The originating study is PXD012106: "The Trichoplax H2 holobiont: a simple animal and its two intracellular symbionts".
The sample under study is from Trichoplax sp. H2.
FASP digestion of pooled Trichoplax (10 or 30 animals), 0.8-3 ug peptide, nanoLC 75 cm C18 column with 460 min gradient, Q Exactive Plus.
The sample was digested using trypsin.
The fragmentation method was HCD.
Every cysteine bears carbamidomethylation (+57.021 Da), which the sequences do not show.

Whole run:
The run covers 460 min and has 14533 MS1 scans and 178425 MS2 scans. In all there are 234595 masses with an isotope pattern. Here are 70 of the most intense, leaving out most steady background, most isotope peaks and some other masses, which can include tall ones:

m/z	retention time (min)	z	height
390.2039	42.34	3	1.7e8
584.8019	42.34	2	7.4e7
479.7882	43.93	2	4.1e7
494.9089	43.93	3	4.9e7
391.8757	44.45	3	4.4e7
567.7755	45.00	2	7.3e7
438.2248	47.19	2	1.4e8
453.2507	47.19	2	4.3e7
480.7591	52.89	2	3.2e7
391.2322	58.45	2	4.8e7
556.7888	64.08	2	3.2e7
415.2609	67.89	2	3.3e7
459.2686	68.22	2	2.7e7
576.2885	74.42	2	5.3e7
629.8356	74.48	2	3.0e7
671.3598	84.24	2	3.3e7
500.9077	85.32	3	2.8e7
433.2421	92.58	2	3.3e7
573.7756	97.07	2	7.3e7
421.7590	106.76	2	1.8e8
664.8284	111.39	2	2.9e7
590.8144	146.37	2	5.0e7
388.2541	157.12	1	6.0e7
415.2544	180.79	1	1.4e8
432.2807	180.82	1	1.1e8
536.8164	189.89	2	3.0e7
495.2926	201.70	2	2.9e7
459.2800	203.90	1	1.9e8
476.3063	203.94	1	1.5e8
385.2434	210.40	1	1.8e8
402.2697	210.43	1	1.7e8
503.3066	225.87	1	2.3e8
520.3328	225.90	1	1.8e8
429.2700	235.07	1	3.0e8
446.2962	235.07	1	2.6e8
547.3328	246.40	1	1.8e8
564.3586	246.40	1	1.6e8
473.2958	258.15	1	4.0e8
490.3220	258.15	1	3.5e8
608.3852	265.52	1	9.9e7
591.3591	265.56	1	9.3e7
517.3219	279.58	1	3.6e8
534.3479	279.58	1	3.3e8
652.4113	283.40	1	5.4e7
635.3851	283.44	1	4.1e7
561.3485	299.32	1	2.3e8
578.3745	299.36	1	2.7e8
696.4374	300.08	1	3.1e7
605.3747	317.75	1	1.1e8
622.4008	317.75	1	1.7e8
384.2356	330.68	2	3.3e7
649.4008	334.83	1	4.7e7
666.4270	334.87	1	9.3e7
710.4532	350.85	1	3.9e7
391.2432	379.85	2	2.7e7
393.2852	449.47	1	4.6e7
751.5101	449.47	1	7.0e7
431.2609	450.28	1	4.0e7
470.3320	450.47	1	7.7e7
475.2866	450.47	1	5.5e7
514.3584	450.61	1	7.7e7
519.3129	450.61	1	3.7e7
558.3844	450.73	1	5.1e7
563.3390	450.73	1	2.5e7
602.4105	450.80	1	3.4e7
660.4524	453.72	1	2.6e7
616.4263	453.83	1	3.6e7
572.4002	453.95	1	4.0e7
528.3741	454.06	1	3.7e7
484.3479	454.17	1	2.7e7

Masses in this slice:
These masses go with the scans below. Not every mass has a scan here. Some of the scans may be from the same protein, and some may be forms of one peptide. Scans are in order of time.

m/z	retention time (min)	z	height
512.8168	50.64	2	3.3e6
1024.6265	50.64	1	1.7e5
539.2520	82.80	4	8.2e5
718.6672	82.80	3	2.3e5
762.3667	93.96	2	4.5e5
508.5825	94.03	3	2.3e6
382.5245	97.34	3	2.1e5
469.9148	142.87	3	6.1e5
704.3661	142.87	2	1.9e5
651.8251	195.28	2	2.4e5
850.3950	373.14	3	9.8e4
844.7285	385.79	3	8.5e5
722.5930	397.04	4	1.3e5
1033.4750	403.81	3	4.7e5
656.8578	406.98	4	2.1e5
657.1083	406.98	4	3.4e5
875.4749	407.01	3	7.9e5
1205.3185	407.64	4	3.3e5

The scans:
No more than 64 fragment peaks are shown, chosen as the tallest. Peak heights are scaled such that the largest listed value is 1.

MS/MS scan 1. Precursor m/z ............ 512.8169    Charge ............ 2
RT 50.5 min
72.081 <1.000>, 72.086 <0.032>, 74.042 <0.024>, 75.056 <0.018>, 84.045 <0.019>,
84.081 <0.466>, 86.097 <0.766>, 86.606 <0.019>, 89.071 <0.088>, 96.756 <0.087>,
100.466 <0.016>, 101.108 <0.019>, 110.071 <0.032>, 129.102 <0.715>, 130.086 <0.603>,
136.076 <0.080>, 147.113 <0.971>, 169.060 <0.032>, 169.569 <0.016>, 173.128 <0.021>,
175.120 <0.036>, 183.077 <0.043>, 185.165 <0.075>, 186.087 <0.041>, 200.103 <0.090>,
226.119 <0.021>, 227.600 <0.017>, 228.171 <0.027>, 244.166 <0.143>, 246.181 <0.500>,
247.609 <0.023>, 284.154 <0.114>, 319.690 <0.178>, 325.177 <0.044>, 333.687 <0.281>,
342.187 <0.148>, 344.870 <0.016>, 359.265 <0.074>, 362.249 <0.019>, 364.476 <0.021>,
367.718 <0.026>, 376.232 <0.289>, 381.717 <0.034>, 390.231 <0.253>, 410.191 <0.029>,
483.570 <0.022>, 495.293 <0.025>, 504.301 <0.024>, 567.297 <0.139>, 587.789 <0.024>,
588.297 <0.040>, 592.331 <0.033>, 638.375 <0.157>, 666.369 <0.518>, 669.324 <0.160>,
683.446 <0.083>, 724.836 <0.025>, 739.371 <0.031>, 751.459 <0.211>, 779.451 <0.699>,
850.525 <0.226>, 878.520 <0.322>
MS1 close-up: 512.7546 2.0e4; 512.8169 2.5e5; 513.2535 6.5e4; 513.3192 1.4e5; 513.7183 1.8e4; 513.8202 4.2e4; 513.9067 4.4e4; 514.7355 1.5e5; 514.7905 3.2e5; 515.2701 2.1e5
Rank 1: GQRPQVLVK
ID confidence: high
From: DUF985 domain-containing protein (TRIADDRAFT_34849, B3SF27, Trichoplax adhaerens)
Assigned peaks: 72.08: Imm-V | 84.05: Imm-Q-NH3 | 84.08: Imm-K-NH3 | 86.10: Imm-L/I | 101.11: Imm-K | 129.10: y1-H2O | 130.09: y1-NH3 | 147.11: y1 | 169.06: b2-NH3 | 186.09: b2 | 226.12: int. PQ | 228.17: y2-H2O | 246.18: y2 | 284.15: b5++ | 325.18: b6-NH3++ | 333.69: b6++ | 342.19: b3 | 359.27: y3 | 381.72: b7-NH3++ | 390.23: b7++ | 504.30: precursor-NH3++ | 567.30: b5 | 638.38: a6 | 666.37: b6 | 683.45: y6 | 751.46: a7 | 779.45: b7 | 850.53: a8 | 878.52: b8

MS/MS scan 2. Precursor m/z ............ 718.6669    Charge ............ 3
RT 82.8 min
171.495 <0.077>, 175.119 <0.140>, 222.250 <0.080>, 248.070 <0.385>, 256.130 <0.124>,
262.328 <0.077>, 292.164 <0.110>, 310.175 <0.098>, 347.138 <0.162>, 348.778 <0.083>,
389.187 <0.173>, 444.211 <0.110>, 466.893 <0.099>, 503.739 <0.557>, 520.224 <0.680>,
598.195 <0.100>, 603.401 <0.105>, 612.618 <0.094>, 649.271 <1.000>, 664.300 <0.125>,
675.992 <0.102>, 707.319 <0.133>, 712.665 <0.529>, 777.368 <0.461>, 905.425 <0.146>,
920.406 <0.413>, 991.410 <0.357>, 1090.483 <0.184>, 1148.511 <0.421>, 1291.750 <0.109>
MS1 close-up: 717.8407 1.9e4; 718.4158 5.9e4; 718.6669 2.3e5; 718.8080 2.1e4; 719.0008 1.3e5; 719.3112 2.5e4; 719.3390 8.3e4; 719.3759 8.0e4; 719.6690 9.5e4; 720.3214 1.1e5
Rank 1: ETFRDDGVIDTQKEGCQR
ID confidence: fairly high
From: DUF985 domain-containing protein (TRIADDRAFT_34849, B3SF27, Trichoplax adhaerens)
Assigned peaks: 175.12: y1 | 389.19: y6++ | 444.21: y7-H2O++ | 503.74: y8++ | 520.22: y4 | 649.27: y5 | 712.67: precursor-H2O+++ | 777.37: y6 | 905.43: y7 | 920.41: b8 | 1148.51: b10

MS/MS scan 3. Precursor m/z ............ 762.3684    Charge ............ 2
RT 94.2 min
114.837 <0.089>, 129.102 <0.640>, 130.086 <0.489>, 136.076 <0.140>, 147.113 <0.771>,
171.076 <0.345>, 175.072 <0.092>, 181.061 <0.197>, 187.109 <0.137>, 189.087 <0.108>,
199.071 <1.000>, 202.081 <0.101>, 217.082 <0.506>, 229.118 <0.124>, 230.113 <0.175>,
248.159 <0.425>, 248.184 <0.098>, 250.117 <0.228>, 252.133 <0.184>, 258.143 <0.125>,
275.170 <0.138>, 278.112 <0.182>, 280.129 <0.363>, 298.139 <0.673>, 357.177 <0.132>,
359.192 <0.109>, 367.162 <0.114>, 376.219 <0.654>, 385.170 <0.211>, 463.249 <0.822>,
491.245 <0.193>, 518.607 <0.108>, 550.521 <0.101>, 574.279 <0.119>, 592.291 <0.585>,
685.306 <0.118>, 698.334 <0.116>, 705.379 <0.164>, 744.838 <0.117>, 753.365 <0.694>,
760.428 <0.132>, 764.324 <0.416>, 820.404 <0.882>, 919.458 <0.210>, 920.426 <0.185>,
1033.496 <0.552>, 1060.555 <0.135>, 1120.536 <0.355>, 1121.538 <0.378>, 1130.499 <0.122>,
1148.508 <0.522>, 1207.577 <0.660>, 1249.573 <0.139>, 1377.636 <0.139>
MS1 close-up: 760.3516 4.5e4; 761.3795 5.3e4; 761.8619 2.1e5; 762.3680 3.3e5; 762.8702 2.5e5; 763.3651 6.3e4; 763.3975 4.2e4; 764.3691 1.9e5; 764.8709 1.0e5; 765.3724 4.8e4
Relative to scan 2, this peptide measures about 630.26 Da lighter. The peaks in common include that scan's b8 and b10. Shifted by that mass: scan 2's y6 to 147.11 (y1 here), y7 to 275.17 (y2 here).
Rank 1: ETFRDDGVIDTQK
ID confidence: fairly high
From: DUF985 domain-containing protein (TRIADDRAFT_34849, B3SF27, Trichoplax adhaerens)
Assigned peaks: 129.10: y1-H2O | 130.09: y1-NH3 | 147.11: y1 | 258.14: y2-NH3 | 275.17: y2 | 359.19: y3-NH3 | 376.22: y3 | 491.25: y4 | 753.37: precursor-H2O++ | 760.43: y7 | 764.32: b6 | 920.43: b8 | 1033.50: b9 | 1120.54: a10 | 1121.54: a10 isotope | 1130.50: b10-H2O | 1148.51: b10 | 1249.57: b11 | 1377.64: b12

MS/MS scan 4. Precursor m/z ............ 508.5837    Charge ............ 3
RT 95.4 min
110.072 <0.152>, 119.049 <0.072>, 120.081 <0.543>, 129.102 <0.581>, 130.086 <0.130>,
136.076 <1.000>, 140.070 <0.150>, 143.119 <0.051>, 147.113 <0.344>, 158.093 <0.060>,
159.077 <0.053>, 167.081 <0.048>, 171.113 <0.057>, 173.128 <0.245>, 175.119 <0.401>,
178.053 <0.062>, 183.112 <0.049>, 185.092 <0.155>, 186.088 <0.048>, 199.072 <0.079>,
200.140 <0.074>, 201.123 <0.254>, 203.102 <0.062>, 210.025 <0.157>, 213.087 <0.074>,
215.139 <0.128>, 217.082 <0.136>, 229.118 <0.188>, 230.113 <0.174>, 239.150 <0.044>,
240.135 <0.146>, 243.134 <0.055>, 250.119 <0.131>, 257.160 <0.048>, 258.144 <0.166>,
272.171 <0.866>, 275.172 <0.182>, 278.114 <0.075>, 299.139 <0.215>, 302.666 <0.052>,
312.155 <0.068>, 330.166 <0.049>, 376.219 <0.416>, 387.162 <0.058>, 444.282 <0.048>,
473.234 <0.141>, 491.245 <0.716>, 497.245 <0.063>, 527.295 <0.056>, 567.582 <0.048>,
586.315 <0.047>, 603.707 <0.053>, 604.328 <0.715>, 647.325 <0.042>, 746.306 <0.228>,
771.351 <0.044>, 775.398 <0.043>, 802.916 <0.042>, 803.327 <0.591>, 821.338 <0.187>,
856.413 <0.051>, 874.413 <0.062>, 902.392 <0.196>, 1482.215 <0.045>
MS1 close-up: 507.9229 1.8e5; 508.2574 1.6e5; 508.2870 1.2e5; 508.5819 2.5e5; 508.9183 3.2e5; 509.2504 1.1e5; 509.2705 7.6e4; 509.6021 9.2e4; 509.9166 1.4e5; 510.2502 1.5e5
The same neutral mass as scan 3, in a different charge state. Shared peaks include that scan's y1, y2, y3 and y4.
Rank 1: ETFRDDGVIDTQK
ID confidence: high
From: DUF985 domain-containing protein (TRIADDRAFT_34849, B3SF27, Trichoplax adhaerens)
Assigned peaks: 120.08: Imm-F | 129.10: y1-H2O | 130.09: y1-NH3 | 147.11: y1 | 199.07: int. DT-H2O | 201.12: int. ID-CO | 203.10: a2 | 213.09: b2-H2O | 217.08: int. DT | 229.12: int. ID | 230.11: int. TQ | 257.16: y2-H2O | 258.14: y2-NH3 | 275.17: y2 | 302.67: y5++ | 312.16: int. IDT-H2O | 330.17: int. IDT | 376.22: y3 | 387.16: int. RDD | 473.23: y4-H2O | 491.25: y4 | 586.32: y5-H2O | 604.33: y5 | 647.33: y11++ | 746.31: b6-H2O | 803.33: b7-H2O | 821.34: b7 | 902.39: b8-H2O

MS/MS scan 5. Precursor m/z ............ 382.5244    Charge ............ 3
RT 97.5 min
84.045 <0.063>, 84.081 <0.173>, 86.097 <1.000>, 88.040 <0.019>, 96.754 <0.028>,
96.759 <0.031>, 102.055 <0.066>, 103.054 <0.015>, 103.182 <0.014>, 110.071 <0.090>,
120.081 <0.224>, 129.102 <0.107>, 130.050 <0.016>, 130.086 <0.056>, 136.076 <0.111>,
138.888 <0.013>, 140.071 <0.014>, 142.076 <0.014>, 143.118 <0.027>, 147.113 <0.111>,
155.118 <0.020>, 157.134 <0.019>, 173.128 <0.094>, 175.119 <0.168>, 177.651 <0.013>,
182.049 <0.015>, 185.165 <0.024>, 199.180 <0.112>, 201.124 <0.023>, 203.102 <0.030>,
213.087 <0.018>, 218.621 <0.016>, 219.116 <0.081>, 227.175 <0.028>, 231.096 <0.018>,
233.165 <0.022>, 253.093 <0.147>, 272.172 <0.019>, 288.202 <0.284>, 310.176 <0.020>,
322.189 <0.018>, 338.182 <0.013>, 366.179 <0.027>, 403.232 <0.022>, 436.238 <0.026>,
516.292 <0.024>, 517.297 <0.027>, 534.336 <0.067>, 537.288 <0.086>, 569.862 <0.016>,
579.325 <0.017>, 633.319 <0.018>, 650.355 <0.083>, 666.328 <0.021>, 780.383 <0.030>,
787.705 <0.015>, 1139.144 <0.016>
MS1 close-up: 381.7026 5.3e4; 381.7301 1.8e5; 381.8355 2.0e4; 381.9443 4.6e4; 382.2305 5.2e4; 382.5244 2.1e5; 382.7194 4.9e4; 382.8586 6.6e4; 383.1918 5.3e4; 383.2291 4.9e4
Rank 1: LDHFETDIR
ID confidence: medium
From: V-type proton ATPase subunit a (TRIADDRAFT_63670, B3RPM2, Trichoplax adhaerens), if the peptide is right
Assigned peaks: 84.05: Imm-E-H2O | 86.10: Imm-L/I | 88.04: Imm-D | 102.06: Imm-E | 110.07: Imm-H | 120.08: Imm-F | 175.12: y1 | 201.12: a2 | 203.10: int. ET-CO | 213.09: int. ET-H2O | 231.10: int. ET | 253.09: int. DH | 288.20: y2 | 338.18: a3 | 366.18: b3 | 403.23: y3 | 633.32: y5 | 780.38: y6

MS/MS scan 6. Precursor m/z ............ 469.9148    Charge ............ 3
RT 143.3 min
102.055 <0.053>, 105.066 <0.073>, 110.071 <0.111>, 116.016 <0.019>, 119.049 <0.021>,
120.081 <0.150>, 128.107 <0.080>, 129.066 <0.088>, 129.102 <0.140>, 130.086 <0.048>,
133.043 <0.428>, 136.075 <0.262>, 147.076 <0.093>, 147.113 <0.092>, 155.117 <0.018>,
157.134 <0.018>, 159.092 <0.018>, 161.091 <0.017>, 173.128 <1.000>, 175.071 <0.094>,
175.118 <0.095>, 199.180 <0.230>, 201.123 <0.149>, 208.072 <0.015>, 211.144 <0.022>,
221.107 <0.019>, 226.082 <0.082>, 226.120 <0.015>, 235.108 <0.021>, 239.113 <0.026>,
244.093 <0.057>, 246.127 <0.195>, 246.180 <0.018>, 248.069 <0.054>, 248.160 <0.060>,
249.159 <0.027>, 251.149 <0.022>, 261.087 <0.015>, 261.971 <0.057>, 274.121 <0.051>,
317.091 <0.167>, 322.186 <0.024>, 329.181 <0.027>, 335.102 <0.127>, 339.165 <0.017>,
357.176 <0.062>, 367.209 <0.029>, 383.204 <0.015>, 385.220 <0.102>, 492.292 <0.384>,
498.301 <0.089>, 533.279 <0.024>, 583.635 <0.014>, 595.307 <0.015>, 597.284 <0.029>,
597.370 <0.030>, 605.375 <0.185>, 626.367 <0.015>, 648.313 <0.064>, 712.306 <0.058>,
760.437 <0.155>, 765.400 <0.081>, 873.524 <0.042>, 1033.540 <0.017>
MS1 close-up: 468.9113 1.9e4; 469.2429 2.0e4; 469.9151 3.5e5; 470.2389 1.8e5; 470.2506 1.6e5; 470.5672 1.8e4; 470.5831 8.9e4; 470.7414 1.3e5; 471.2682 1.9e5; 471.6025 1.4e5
Rank 1: SISSCIYVLHTK
ID confidence: high
From: DUF985 domain-containing protein (TRIADDRAFT_34849, B3SF27, Trichoplax adhaerens)
Assigned peaks: 110.07: Imm-H | 129.10: y1-H2O | 130.09: y1-NH3 | 133.04: Imm-C(cam) | 136.08: Imm-Y | 147.11: y1 | 173.13: a2 | 201.12: b2 | 248.16: y2 | 317.09: int. SSC-H2O | 335.10: int. SSC | 357.18: b4-H2O | 367.21: y3-H2O | 385.22: y3 | 498.30: y4 | 595.31: y10-H2O++ | 597.37: y5 | 760.44: y6 | 873.52: y7 | 1033.54: y8

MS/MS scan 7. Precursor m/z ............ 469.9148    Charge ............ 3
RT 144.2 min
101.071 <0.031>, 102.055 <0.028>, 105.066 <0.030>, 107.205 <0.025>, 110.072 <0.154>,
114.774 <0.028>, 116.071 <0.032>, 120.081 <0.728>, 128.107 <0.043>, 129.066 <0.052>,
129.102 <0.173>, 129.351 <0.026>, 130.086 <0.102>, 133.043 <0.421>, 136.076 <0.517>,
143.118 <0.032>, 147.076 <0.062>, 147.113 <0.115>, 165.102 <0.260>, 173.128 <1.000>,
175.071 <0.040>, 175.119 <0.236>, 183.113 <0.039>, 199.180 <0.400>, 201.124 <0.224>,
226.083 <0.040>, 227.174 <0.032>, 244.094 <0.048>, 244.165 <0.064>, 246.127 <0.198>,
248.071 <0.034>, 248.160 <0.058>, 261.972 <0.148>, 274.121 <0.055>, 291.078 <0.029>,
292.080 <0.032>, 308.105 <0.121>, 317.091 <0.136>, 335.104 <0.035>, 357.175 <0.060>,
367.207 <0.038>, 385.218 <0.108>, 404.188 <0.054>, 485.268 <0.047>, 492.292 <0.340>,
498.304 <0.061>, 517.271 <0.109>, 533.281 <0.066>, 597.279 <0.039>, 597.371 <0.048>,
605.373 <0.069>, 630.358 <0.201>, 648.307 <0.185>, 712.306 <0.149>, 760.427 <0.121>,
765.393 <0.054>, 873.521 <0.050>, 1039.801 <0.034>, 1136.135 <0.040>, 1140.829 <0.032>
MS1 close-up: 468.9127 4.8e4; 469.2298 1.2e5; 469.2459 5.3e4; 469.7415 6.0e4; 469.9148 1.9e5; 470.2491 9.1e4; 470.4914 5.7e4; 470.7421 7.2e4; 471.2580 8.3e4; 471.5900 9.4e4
Same precursor as scan 6. Recurring here: that scan's b2, y1, y2, y3, y4, y5, y6 and y7.
Rank 1: SISSCIYVLHTK
ID confidence: high
From: DUF985 domain-containing protein (TRIADDRAFT_34849, B3SF27, Trichoplax adhaerens)
Assigned peaks: 110.07: Imm-H | 116.07: y2-NH3++ | 129.10: y1-H2O | 130.09: y1-NH3 | 133.04: Imm-C(cam) | 136.08: Imm-Y | 147.11: y1 | 173.13: a2 | 183.11: b2-H2O | 201.12: b2 | 248.16: y2 | 317.09: int. SSC-H2O | 335.10: int. SSC | 357.18: b4-H2O | 367.21: y3-H2O | 385.22: y3 | 498.30: y4 | 517.27: y8++ | 597.37: y5 | 648.31: b6 | 760.43: y6 | 873.52: y7

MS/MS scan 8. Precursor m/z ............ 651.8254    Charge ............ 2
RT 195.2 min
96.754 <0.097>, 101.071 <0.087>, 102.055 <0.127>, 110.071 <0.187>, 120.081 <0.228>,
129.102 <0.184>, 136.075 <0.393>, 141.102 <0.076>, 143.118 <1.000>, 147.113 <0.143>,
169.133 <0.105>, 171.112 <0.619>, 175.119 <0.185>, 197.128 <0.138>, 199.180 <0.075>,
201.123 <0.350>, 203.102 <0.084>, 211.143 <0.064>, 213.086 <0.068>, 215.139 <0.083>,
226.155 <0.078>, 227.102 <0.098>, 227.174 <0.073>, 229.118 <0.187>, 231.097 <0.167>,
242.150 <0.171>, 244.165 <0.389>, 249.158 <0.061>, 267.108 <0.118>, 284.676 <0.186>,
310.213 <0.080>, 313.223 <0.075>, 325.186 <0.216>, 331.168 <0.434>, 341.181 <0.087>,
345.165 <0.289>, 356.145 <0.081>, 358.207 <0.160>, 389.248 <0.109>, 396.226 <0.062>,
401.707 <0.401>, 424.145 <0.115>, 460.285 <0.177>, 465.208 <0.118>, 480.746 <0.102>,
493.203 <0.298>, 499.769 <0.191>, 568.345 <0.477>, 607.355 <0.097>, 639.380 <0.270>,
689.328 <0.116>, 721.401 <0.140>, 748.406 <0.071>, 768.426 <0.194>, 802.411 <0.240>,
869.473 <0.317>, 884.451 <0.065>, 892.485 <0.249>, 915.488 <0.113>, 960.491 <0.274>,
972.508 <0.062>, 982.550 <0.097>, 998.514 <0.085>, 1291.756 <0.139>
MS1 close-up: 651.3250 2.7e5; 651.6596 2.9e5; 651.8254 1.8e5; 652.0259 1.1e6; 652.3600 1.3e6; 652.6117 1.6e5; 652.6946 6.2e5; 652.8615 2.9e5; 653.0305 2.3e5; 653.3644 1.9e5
Rank 1: DLNPDINAFQR
ID confidence: fairly high
From: a variant or close relative of V-type proton ATPase subunit a (TRIADDRAFT_63670, B3RPM2, Trichoplax adhaerens)
Assigned peaks: 101.07: Imm-Q | 120.08: Imm-F | 175.12: y1 | 201.12: a2 | 229.12: b2 | 480.75: y8++ | 748.41: y6 | 960.49: y8
Probable second peptide in the scan: VAPEEHPVLLTEAPLNPK, charge 3, m/z 652.03; its peaks: 147.11: y1 | 171.11: b2 | 244.17: y2 | 358.21: y3 | 568.35: y5 | 639.38: y6 | 768.43: y7 | 869.47: y8 | 972.51: b9 | 982.55: y9 | 1291.76: y12

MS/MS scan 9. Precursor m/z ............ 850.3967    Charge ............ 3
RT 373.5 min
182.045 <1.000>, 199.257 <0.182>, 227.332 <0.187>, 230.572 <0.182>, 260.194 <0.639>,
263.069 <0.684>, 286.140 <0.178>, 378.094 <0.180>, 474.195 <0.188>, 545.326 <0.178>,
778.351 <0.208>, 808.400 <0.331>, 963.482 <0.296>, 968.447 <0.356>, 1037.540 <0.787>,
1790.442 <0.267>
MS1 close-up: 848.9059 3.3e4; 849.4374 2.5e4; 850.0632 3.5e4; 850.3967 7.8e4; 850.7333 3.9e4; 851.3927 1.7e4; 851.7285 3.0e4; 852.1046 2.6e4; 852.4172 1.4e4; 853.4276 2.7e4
Rank 1: DM[Oxidation]DSGTADVIQSQFPHLWEDIK picked at isotope +1
ID confidence: low
From: DUF985 domain-containing protein (TRIADDRAFT_34849, B3SF27, Trichoplax adhaerens), if the peptide is right
Assigned peaks: 260.19: y2 | 263.07: b2 | 286.14: int. ADV | 378.09: b3 | 778.35: int. PHLWED | 963.48: y16++ | 1037.54: y8

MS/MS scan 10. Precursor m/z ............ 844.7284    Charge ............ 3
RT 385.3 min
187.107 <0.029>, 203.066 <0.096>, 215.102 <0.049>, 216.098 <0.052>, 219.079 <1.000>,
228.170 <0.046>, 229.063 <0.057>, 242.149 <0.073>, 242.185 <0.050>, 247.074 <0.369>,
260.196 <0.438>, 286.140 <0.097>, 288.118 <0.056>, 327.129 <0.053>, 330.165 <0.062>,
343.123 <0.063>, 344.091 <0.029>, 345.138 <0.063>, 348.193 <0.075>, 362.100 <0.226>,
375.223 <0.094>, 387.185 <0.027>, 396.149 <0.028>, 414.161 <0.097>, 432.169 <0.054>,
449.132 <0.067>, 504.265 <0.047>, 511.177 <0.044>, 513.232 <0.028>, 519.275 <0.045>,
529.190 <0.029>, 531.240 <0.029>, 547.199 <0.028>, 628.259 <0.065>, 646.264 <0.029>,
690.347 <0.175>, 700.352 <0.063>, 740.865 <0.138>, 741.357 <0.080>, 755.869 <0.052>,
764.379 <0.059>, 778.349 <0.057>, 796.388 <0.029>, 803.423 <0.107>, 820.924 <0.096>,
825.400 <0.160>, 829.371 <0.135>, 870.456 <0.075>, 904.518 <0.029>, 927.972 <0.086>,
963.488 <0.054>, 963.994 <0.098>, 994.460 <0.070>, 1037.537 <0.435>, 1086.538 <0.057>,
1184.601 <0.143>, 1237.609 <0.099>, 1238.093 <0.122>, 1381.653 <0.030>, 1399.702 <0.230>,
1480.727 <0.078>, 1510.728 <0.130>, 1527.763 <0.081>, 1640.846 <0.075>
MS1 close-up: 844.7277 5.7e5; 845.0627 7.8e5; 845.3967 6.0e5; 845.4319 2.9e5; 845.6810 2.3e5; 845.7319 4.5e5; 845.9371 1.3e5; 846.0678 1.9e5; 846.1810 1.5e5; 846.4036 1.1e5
Rank 1: DMDSGTADVIQSQFPHLWEDIK
ID confidence: high
From: DUF985 domain-containing protein (TRIADDRAFT_34849, B3SF27, Trichoplax adhaerens)
Assigned peaks: 187.11: int. DV-CO | 203.07: int. DS | 215.10: int. DV | 216.10: int. QS | 219.08: a2 | 229.06: b2-H2O | 242.15: int. IQ | 242.19: y2-H2O | 247.07: b2 | 260.20: y2 | 286.14: int. ADV | 288.12: int. TAD | 344.09: b3-H2O | 345.14: int. GTAD | 362.10: b3 | 375.22: y3 | 387.19: int. TADV | 449.13: b4 | 504.27: y4 | 519.28: y8++ | 690.35: y5 | 700.35: y11++ | 755.87: y12-NH3++ | 764.38: y12++ | 778.35: int. PHLWED | 803.42: y6 | 820.92: y13++ | 870.46: y14++ | 927.97: y15++ | 963.49: y16++ | 963.99: y16++ isotope | 1037.54: y8 | 1184.60: y9 | 1399.70: y11 | 1510.73: y12-NH3 | 1527.76: y12 | 1640.85: y13

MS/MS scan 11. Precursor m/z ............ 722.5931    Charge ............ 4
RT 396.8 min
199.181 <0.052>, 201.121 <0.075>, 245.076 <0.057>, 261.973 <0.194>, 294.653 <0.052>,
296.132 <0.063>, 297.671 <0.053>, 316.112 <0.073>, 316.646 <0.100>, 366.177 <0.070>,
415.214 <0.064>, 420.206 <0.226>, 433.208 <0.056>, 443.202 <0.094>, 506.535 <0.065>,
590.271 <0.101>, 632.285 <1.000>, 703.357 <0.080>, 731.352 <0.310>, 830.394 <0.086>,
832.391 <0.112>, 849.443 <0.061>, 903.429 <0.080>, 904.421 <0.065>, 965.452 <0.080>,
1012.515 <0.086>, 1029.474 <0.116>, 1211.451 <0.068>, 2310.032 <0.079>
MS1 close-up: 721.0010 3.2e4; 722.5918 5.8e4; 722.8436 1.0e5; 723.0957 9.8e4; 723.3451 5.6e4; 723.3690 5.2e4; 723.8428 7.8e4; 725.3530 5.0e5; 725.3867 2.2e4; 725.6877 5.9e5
Rank 1: ASHFFIEAEDAVFHQAQEVVPDEGSK
ID confidence: fairly high
From: V-type proton ATPase subunit a (TRIADDRAFT_63670, B3RPM2, Trichoplax adhaerens)
Assigned peaks: 245.08: int. ED | 296.13: b3 | 316.11: int. AED | 316.65: y6++ | 366.18: y7++ | 420.21: y4 | 433.21: int. DAVF | 443.20: b4 | 590.27: b5 | 632.29: y6 | 703.36: b6 | 731.35: y7 | 832.39: b7 | 903.43: b8 | 1029.47: b18++

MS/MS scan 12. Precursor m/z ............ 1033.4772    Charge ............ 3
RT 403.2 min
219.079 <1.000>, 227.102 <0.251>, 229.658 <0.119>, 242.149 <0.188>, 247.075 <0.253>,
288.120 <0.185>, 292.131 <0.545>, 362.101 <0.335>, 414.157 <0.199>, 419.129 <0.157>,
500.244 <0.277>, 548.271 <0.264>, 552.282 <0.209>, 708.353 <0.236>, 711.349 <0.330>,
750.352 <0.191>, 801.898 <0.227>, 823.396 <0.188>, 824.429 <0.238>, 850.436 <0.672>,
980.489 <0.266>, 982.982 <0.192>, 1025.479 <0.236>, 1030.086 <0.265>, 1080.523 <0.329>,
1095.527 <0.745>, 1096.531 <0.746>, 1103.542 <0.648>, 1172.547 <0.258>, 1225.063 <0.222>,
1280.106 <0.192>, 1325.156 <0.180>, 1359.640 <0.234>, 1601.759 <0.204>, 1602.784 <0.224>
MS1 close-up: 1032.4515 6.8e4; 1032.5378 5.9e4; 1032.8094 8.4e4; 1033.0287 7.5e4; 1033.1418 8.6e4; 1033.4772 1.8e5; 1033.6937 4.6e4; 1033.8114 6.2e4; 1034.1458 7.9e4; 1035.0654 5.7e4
Rank 1: DMDSGTADVIQSQFPHLWEDIKQYCL picked at isotope +2
ID confidence: low
From: DUF985 domain-containing protein (TRIADDRAFT_34849, B3SF27, Trichoplax adhaerens), if the peptide is right
Assigned peaks: 219.08: a2 | 247.08: b2 | 288.12: int. TAD | 292.13: y2 | 362.10: b3 | 711.35: y5 | 824.43: y6 | 1359.64: y23-NH3++ | 1601.76: y12

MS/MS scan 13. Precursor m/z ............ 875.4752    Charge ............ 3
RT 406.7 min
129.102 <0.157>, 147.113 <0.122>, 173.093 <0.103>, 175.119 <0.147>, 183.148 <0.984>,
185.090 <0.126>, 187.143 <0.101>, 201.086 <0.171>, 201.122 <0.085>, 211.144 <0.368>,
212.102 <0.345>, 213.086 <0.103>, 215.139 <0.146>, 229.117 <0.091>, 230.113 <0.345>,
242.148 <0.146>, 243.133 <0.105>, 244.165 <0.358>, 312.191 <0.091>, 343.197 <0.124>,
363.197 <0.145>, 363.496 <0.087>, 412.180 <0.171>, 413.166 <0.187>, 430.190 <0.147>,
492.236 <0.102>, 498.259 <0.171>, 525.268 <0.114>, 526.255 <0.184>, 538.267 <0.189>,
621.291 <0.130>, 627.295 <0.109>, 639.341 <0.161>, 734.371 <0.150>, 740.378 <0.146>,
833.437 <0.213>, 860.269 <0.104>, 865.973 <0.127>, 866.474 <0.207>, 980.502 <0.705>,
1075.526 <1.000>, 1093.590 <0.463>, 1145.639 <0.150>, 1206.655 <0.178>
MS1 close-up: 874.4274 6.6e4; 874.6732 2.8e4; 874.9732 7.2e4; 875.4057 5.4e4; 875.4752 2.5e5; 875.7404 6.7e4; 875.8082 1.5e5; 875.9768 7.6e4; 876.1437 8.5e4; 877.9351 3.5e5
Rank 1: PLTADEIIQTLQLIPHQQGSFFK
ID confidence: fairly high
From: DUF985 domain-containing protein (TRIADDRAFT_34849, B3SF27, Trichoplax adhaerens)
Assigned peaks: 129.10: y1-H2O | 147.11: y1 | 183.15: a2 | 211.14: b2 | 312.19: b3 | 343.20: int. IQT | 498.26: b5 | 538.27: y9++ | 627.30: b6 | 740.38: b7 | 1075.53: y9

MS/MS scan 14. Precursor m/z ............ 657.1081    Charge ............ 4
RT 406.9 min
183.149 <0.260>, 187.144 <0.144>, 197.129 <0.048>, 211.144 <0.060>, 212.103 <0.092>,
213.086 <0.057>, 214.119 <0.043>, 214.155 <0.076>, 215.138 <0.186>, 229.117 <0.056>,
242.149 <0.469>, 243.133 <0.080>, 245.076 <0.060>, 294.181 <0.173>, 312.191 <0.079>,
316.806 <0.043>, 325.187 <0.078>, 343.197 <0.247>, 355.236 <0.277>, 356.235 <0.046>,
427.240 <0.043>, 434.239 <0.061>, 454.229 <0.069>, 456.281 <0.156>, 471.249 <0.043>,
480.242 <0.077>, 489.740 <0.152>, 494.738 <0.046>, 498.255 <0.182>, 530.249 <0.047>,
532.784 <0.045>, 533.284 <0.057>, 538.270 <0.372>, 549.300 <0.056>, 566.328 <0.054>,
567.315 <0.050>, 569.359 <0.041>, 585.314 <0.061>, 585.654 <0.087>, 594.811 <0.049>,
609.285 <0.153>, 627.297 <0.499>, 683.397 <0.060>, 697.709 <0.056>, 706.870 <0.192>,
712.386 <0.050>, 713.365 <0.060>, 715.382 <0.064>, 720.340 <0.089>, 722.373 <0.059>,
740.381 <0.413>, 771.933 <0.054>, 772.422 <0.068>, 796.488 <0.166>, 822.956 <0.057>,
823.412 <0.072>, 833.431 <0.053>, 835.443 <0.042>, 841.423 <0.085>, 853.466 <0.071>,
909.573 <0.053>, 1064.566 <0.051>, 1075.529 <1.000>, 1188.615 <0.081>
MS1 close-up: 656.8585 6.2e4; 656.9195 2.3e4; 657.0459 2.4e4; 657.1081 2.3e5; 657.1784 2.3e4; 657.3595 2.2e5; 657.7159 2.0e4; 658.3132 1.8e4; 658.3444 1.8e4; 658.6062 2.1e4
Rank 1: PLTADEIIQTLQLIPHQQGSFFK picked at isotope +1
ID confidence: high
From: DUF985 domain-containing protein (TRIADDRAFT_34849, B3SF27, Trichoplax adhaerens)
Assigned peaks: 183.15: a2 | 187.14: int. LT-CO | 197.13: int. LT-H2O | 211.14: b2 | 214.16: int. IQ-CO | 215.14: int. LT | 242.15: int. IQ | 243.13: int. EI | 245.08: int. DE | 294.18: y2 | 312.19: b3 | 325.19: int. IQT-H2O | 343.20: int. IQT | 355.24: int. IIQ | 456.28: int. IIQT | 480.24: b5-H2O | 489.74: y8++ | 498.26: b5 | 538.27: y9++ | 594.81: y10++ | 609.29: b6-H2O | 627.30: b6 | 706.87: y12-NH3++ | 712.39: a7 | 713.37: y6 | 715.38: y12++ | 722.37: b7-H2O | 740.38: b7 | 823.41: y7-H2O | 841.42: y7 | 853.47: b8 | 1064.57: b10-H2O | 1075.53: y9 | 1188.62: y10

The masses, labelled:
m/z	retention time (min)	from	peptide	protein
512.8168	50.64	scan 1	GQRPQVLVK	DUF985 domain-containing protein (B3SF27)
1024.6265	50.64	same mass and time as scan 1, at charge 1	GQRPQVLVK	DUF985 domain-containing protein (B3SF27)
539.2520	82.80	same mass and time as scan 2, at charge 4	ETFRDDGVIDTQKEGCQR	DUF985 domain-containing protein (B3SF27)
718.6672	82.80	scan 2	ETFRDDGVIDTQKEGCQR	DUF985 domain-containing protein (B3SF27)
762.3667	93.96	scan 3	ETFRDDGVIDTQK	DUF985 domain-containing protein (B3SF27)
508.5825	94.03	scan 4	ETFRDDGVIDTQK	DUF985 domain-containing protein (B3SF27)
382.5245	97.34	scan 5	LDHFETDIR (uncertain)	V-type proton ATPase subunit a (B3RPM2), if the peptide is right
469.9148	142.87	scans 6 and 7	SISSCIYVLHTK	DUF985 domain-containing protein (B3SF27)
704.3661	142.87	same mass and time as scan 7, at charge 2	SISSCIYVLHTK	DUF985 domain-containing protein (B3SF27)
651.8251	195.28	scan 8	DLNPDINAFQR	a variant or close relative of V-type proton ATPase subunit a (B3RPM2)
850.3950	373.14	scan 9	DM[Oxidation]DSGTADVIQSQFPHLWEDIK picked at isotope +1 (uncertain)	DUF985 domain-containing protein (B3SF27), if the peptide is right
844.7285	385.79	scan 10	DMDSGTADVIQSQFPHLWEDIK	DUF985 domain-containing protein (B3SF27)
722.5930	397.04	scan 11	ASHFFIEAEDAVFHQAQEVVPDEGSK	V-type proton ATPase subunit a (B3RPM2)
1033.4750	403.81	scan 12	DMDSGTADVIQSQFPHLWEDIKQYCL picked at isotope +2 (uncertain)	DUF985 domain-containing protein (B3SF27), if the peptide is right
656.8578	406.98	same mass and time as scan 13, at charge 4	PLTADEIIQTLQLIPHQQGSFFK	DUF985 domain-containing protein (B3SF27)
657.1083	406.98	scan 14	PLTADEIIQTLQLIPHQQGSFFK picked at isotope +1	DUF985 domain-containing protein (B3SF27)
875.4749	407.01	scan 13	PLTADEIIQTLQLIPHQQGSFFK	DUF985 domain-containing protein (B3SF27)
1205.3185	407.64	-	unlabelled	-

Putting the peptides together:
- Scans 1, 2, 3, 4, 6, 7, 10, 13 and 14: 6 peptides of DUF985 domain-containing protein (TRIADDRAFT_34849, B3SF27, Trichoplax adhaerens). These scans cover residues 2-54, 101-109 and 140-161 of its 165 residues. Scans 9 and 12 may belong here too.
- Scans 8 and 11: 2 peptides of V-type proton ATPase subunit a (TRIADDRAFT_63670, B3RPM2, Trichoplax adhaerens) or of its close relatives. Scan 5 may belong here too.